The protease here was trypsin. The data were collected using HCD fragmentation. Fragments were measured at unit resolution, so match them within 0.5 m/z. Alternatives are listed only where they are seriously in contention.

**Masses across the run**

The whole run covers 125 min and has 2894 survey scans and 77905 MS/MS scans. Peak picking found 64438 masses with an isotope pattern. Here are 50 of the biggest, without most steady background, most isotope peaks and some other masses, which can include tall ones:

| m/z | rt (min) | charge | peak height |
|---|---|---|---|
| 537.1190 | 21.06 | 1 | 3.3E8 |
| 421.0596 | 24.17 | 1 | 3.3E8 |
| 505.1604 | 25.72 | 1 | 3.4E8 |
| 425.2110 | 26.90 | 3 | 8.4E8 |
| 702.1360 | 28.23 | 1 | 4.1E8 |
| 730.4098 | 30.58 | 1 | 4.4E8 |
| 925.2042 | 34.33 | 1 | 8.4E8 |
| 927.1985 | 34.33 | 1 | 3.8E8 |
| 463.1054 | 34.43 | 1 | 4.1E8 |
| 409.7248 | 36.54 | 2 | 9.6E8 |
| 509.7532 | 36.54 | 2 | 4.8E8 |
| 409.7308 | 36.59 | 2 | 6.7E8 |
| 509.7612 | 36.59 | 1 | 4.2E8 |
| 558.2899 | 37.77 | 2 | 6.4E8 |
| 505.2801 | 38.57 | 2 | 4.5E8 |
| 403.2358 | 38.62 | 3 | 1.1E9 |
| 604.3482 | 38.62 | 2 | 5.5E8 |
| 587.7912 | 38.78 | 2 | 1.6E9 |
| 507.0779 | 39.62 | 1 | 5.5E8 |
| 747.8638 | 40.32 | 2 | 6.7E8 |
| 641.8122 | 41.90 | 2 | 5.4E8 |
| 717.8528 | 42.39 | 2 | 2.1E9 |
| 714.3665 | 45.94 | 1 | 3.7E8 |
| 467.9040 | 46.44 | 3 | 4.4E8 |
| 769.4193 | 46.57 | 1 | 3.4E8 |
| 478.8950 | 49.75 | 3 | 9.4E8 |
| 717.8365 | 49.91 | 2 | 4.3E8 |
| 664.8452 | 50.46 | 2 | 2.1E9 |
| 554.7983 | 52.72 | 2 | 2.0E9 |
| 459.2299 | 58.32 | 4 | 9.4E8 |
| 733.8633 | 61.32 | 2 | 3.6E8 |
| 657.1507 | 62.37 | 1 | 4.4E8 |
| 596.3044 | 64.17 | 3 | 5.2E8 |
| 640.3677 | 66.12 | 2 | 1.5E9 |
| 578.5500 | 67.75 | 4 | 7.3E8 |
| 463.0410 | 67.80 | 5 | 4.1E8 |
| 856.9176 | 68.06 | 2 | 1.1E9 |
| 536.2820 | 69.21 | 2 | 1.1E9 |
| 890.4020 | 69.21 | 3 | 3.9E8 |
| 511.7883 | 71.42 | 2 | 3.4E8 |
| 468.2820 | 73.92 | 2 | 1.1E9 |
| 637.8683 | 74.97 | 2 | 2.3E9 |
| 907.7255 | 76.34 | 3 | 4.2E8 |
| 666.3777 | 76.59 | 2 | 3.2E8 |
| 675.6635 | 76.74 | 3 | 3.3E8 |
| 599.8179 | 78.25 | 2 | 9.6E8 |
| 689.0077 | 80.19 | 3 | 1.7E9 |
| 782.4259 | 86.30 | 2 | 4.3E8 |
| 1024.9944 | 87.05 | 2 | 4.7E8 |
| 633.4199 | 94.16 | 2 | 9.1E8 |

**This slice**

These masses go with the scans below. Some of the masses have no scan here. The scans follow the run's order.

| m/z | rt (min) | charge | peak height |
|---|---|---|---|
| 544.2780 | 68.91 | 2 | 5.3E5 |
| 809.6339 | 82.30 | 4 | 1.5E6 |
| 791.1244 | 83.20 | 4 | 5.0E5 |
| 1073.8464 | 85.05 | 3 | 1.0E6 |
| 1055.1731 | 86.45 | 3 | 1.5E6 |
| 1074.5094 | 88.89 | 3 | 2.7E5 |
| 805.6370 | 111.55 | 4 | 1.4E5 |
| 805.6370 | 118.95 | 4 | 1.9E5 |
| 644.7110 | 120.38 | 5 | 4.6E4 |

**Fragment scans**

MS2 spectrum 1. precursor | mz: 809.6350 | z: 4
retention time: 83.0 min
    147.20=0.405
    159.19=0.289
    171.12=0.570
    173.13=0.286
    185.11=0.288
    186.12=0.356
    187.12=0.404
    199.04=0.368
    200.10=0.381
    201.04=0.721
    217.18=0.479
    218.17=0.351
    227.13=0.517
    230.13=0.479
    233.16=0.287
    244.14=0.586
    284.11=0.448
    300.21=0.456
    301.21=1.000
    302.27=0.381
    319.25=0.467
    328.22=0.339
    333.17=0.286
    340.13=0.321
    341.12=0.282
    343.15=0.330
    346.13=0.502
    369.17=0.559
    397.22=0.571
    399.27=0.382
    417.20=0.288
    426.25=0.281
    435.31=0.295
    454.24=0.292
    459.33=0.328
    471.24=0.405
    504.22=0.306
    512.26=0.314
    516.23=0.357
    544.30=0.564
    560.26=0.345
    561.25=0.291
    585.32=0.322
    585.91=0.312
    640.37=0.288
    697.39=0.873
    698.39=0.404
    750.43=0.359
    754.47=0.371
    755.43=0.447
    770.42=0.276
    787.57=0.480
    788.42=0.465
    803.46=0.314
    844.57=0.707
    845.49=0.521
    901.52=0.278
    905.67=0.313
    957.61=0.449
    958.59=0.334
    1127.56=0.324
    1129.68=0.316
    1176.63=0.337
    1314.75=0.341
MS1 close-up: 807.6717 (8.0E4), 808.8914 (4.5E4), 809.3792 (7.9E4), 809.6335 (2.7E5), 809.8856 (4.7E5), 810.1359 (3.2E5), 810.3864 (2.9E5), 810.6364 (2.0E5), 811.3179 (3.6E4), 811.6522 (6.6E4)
Putative IDs:
  (cam)-KDPEGLFLQDNIVAEFSVDENGHM(ox)SATAK - long shot, 20%
  KDPE(cam)GLFLQDNIVAEFSVDENGHM(ox)SATAK - long shot, 10%
Localization is not certain.
What each peak is for the first candidate:
m/z 147.20: y1
m/z 218.17: y2
m/z 319.25: y3
m/z 1176.63: y11
m/z 755.43: y14++
m/z 504.22: y14+++
m/z 186.12: b1
m/z 301.21: b2
m/z 697.39: b6
m/z 844.57: b7
m/z 957.61: b8
m/z 1314.75: b11
m/z 698.39: b6 iso1
m/z 958.59: b8 iso1

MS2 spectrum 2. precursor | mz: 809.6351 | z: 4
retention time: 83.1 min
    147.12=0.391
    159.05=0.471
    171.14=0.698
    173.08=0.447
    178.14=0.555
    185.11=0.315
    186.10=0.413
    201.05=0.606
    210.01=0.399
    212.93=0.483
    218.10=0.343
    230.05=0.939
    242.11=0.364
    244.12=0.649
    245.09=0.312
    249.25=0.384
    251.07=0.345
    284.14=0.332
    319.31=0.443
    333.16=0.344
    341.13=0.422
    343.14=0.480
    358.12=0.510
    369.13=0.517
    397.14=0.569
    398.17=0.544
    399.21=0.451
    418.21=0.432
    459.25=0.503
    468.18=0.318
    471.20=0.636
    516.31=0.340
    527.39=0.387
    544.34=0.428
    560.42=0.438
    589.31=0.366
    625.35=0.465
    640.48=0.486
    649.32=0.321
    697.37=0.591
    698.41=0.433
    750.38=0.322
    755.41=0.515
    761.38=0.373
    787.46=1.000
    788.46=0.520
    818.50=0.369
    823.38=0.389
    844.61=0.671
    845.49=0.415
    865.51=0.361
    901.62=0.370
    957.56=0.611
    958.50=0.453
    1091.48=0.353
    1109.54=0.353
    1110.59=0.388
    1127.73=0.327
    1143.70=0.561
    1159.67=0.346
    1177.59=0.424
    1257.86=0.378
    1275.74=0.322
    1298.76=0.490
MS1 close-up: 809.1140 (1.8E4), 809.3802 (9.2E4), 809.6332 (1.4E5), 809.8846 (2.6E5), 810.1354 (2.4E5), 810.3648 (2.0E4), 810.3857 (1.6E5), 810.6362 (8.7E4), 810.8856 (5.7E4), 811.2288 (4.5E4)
Putative IDs:
  (cam)-KDPEGLFLQDNIVAEFSVDENGHM(ox)SATAK - likely, 65%
What each peak is:
m/z 147.12: y1
m/z 218.10: y2
m/z 319.31: y3
m/z 761.38: y7
m/z 818.50: y8
m/z 1275.74: y12
m/z 755.41: y14++
m/z 186.10: b1
m/z 527.39: b4
m/z 697.37: b6
m/z 957.56: b8
m/z 958.50: b8 iso1

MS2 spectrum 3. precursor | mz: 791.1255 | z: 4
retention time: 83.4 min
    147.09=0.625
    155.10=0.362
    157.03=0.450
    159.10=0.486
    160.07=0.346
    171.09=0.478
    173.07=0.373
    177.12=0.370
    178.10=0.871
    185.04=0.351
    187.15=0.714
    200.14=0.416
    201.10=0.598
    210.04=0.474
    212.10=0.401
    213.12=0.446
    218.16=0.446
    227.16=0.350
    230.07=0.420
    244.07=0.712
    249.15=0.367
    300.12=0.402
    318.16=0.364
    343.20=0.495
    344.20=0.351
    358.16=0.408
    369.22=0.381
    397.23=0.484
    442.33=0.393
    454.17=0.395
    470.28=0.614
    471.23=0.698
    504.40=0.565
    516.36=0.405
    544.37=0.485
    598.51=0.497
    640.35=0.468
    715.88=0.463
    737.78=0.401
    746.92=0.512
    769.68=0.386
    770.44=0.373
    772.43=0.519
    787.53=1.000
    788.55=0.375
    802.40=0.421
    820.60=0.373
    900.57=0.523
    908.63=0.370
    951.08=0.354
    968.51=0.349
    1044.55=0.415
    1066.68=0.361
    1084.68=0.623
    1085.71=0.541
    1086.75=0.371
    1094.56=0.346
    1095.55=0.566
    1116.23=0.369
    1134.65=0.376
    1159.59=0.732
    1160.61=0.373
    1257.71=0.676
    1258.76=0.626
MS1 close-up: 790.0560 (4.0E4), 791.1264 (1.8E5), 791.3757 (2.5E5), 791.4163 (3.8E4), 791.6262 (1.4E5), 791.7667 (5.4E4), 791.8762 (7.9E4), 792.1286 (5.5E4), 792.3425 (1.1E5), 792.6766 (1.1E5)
Putative IDs:
  KDPEGLFLQDNIVAEFSVDEN(-nh3)GHM(ox)SATAK - likely, 65%
What each peak is:
m/z 147.09: y1
m/z 218.16: y2
m/z 1044.55: y10
m/z 1159.59: y11
m/z 746.92: y14++
m/z 470.28: b4
m/z 640.35: b6
m/z 787.53: b7
m/z 900.57: b8
m/z 1257.71: b11
m/z 788.55: b7 iso1
m/z 1160.61: y11 iso1
m/z 1258.76: b11 iso1

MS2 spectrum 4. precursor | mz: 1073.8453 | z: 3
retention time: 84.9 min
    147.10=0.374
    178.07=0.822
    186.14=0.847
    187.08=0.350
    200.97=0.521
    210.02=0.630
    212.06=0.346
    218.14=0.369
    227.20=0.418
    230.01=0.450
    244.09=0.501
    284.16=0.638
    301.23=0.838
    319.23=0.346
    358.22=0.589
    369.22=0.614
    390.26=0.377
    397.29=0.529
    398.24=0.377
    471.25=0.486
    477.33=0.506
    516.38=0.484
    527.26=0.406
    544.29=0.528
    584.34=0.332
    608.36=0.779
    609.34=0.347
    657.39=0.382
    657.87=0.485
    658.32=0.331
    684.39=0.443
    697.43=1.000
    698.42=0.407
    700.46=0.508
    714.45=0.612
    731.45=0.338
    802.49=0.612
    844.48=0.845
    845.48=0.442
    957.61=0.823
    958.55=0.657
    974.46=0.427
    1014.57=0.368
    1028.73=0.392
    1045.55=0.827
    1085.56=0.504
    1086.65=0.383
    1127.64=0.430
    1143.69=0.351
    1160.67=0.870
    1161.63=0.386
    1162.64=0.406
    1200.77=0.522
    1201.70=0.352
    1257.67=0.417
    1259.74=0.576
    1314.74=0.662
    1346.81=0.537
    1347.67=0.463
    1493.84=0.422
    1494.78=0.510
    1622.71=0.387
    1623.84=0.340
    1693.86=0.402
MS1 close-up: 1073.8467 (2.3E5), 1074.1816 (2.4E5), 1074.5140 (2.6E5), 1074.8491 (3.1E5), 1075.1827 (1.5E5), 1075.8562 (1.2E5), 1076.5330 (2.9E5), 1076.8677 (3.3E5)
Putative IDs:
  (cam)-KDPEGLFLQDNIVAEFSVDENGHMSATAK - likely, 65%
What each peak is:
m/z 147.10: y1
m/z 218.14: y2
m/z 319.23: y3
m/z 390.26: y4
m/z 477.33: y5
m/z 608.36: y6
m/z 802.49: y8
m/z 1045.55: y10
m/z 1160.67: y11
m/z 1259.74: y12
m/z 1346.81: y13
m/z 1493.84: y14
m/z 1622.71: y15
m/z 1693.86: y16
m/z 186.14: b1
m/z 301.23: b2
m/z 527.26: b4
m/z 584.34: b5
m/z 697.43: b6
m/z 844.48: b7
m/z 957.61: b8
m/z 1085.56: b9
m/z 1314.74: b11
m/z 657.87: b11++
m/z 714.45: b12++
m/z 1200.77: b10 or b21-H2O++
m/z 609.34: y6 iso1
m/z 698.42: b6 iso1
m/z 845.48: b7 iso1
m/z 1086.65: b9 iso1
m/z 1161.63: y11 iso1
m/z 1347.67: y13 iso1
m/z 1623.84: y15 iso1

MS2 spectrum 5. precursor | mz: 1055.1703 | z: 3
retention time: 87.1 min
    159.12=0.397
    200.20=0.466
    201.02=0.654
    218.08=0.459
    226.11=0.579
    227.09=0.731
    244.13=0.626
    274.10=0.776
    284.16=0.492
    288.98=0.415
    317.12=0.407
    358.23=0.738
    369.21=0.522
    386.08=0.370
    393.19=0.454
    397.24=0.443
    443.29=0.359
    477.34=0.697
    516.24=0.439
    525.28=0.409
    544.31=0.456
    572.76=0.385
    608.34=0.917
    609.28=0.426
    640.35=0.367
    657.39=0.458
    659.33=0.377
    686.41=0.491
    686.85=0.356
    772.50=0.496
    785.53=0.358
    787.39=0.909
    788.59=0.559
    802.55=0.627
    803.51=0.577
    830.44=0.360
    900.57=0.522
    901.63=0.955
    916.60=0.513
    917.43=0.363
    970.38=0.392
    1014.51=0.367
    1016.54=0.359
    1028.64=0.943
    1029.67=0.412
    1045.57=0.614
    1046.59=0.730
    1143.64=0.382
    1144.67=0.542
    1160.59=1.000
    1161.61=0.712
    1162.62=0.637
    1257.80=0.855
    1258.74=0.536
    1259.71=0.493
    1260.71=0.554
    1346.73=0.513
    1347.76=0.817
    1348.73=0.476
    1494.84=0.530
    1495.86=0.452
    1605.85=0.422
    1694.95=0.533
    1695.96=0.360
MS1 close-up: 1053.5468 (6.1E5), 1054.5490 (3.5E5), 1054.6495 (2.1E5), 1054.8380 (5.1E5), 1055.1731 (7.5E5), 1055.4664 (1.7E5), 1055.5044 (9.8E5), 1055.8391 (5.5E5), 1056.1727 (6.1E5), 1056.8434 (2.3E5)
Putative IDs:
  KDPEGLFLQDNIVAEFSVDEN(deam)GHMSATAK - likely, 75%
  KDPEGLFLQ(deam)DNIVAEFSVDENGHMSATAK - long shot, 10%
  KDPEGLFLQDN(deam)IVAEFSVDENGHMSATAK - long shot, 10%
Localization is not certain.
What each peak is for the first candidate:
m/z 218.08: y2
m/z 477.34: y5
m/z 608.34: y6
m/z 802.55: y8
m/z 1046.59: y10
m/z 1260.71: y12
m/z 1494.84: y14
m/z 1694.95: y16
m/z 244.13: b2
m/z 640.35: b6
m/z 787.39: b7
m/z 900.57: b8
m/z 1028.64: b9
m/z 1143.64: b10
m/z 1257.80: b11
m/z 200.20: y2-H2O
m/z 1347.76: y13 or y25++
m/z 609.28: y6 iso1
m/z 1029.67: b9 iso1
m/z 1258.74: b11 iso1
m/z 1495.86: y14 iso1
m/z 1695.96: y16 iso1

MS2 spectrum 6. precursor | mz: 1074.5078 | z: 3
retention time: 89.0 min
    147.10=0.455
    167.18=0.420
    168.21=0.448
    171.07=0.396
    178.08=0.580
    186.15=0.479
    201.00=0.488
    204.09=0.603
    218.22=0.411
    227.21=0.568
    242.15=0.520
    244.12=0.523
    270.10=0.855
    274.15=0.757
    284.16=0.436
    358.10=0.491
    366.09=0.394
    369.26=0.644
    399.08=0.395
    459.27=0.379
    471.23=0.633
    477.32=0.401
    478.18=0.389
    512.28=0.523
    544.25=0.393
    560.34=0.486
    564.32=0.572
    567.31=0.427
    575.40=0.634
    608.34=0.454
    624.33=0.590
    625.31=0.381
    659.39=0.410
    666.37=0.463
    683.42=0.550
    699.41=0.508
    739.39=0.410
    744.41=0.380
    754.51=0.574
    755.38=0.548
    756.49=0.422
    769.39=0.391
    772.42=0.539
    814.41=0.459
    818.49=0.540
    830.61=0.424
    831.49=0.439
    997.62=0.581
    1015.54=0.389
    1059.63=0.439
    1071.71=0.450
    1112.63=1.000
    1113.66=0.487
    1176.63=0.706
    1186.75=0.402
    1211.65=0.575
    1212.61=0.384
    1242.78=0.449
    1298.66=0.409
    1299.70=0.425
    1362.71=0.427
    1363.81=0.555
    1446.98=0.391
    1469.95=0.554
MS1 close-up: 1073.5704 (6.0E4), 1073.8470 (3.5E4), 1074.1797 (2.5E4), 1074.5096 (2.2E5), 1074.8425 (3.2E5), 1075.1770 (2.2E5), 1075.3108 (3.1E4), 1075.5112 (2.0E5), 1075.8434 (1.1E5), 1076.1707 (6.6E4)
Putative IDs: unidentified

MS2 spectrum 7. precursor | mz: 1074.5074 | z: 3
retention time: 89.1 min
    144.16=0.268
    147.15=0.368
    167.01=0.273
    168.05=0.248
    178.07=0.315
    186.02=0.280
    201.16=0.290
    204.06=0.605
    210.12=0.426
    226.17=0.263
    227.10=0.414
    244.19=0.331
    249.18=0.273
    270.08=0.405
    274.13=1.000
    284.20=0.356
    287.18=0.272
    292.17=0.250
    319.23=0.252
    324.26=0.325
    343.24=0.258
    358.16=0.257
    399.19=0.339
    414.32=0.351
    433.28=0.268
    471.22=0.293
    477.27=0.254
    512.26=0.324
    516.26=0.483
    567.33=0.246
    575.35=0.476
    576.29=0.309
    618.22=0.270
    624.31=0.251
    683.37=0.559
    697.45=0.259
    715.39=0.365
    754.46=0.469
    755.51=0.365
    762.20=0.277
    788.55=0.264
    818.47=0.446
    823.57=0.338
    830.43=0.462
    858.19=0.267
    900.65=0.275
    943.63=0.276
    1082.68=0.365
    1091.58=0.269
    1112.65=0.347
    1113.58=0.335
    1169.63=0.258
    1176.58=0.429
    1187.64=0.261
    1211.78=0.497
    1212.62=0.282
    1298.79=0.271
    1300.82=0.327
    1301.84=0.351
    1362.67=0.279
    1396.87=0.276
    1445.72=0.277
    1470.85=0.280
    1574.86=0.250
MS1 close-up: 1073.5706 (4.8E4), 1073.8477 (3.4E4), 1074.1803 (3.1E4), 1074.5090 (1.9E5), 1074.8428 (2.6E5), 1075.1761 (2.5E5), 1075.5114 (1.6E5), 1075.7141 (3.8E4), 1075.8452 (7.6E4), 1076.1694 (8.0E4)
Putative IDs: no reliable match

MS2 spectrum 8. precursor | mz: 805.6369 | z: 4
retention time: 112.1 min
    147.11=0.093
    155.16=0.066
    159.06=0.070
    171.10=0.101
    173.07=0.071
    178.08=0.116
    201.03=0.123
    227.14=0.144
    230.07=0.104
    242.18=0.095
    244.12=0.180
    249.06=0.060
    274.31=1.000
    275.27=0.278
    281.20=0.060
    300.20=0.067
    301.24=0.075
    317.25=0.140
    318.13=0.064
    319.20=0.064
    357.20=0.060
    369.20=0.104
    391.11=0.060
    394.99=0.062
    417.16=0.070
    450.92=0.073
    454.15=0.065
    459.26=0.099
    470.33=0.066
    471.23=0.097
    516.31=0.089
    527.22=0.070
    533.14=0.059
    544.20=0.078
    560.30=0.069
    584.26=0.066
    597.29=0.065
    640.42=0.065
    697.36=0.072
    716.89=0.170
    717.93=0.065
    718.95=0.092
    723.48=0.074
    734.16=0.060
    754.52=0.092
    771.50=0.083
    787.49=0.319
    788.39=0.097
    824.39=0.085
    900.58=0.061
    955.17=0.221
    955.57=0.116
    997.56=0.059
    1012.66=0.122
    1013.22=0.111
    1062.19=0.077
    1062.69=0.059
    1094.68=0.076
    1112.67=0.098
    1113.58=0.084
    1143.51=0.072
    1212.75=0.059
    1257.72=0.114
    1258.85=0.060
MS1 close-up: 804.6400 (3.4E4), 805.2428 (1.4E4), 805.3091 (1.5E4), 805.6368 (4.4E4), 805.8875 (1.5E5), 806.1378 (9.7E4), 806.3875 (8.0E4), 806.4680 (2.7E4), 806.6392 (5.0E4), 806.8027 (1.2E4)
Putative IDs:
  KDPEGLFLQDNIVAEFSVDENGH(cam)MSATAK - long shot, 35%
  KDPEGLFLQDNIVAEFSVDENGHM(cam)SATAK - long shot, 15%
  KDPEGLFLQDNIVAEFSVDE(cam)NGHMSATAK - long shot, 10%
  KDPEGLFLQDNIVAE(cam)FSVDENGHMSATAK - long shot, 10%
Localization is not certain.
What each peak is for the first candidate:
m/z 147.11: y1
m/z 244.12: b2
m/z 171.10: b3++
m/z 470.33: b4
m/z 527.22: b5
m/z 640.42: b6
m/z 787.49: b7
m/z 900.58: b8
m/z 450.92: b8++
m/z 1143.51: b10
m/z 1257.72: b11
m/z 201.03: y2-NH3
m/z 301.24: y3-H2O
m/z 459.26: y5-H2O
m/z 955.57: y9-H2O
m/z 227.14: b2-NH3
m/z 788.39: b7 iso1
m/z 1258.85: b11 iso1

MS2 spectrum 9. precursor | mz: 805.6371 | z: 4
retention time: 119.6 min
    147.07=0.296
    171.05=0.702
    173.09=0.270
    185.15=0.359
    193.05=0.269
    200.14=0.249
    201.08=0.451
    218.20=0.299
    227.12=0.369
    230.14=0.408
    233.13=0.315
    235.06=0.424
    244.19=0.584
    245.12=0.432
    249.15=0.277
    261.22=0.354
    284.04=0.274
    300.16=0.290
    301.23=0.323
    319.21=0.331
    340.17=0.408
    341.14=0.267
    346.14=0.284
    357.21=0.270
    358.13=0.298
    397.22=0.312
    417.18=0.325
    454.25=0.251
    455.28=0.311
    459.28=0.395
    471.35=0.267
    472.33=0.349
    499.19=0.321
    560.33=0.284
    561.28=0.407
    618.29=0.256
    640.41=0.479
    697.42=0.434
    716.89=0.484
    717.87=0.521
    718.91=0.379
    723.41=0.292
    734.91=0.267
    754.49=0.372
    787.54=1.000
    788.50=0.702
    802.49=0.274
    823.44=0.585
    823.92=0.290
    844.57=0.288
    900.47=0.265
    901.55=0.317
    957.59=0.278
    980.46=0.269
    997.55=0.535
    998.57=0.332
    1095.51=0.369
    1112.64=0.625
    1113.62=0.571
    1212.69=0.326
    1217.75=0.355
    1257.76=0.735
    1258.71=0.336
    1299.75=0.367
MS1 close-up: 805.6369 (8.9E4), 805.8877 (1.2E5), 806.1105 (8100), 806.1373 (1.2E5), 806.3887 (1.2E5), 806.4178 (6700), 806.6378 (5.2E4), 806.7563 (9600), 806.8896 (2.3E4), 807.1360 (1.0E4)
Putative IDs: no peptide assigned

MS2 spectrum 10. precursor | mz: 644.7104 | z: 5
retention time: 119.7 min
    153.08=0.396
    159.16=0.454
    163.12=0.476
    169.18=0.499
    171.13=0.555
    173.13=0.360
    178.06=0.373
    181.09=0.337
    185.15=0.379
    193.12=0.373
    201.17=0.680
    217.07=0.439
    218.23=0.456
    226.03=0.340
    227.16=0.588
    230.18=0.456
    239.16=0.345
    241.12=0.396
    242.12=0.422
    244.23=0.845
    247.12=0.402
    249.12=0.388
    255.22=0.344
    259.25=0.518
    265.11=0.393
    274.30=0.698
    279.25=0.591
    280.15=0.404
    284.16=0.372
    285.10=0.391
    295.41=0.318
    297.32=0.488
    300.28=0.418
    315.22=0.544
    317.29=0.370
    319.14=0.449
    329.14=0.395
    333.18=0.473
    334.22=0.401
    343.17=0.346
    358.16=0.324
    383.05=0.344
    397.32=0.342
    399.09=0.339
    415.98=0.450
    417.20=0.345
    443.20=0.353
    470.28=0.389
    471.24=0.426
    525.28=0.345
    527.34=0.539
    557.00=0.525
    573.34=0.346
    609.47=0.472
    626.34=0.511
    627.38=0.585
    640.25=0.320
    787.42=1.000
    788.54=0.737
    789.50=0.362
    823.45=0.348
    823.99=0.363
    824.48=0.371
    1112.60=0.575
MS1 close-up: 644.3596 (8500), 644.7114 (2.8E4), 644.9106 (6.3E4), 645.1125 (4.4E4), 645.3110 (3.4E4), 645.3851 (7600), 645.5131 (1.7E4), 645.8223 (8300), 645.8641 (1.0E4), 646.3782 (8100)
Putative IDs:
  KDPEGLFLQDNIVAEFSVDENGH(cam)MSATAK - long shot, 15%
  KDPEGLFLQDNIVAEFSVDENGHM(cam)SATAK - long shot, 5%
  KDPEGLFLQDNIVAEFSVDE(cam)NGHMSATAK - long shot, 5%
Localization is not certain.
What each peak is for the first candidate:
m/z 218.23: y2
m/z 319.14: y3
m/z 244.23: b2
m/z 171.13: b3++
m/z 470.28: b4
m/z 527.34: b5
m/z 787.42: b7

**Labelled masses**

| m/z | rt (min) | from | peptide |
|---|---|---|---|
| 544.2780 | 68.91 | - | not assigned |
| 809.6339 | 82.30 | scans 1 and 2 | (cam)-KDPEGLFLQDNIVAEFSVDENGHM(ox)SATAK (uncertain) |
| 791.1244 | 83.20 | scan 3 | KDPEGLFLQDNIVAEFSVDEN(-nh3)GHM(ox)SATAK (uncertain) |
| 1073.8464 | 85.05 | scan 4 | (cam)-KDPEGLFLQDNIVAEFSVDENGHMSATAK (uncertain) |
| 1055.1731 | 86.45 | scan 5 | KDPEGLFLQDNIVAEFSVDEN(deam)GHMSATAK (site uncertain) |
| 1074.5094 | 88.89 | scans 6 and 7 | not assigned |
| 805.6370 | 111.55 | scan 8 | KDPEGLFLQDNIVAEFSVDENGH(cam)MSATAK (only a guess) |
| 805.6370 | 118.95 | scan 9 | not assigned |
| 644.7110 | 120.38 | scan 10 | KDPEGLFLQDNIVAEFSVDENGH(cam)MSATAK (only a guess) |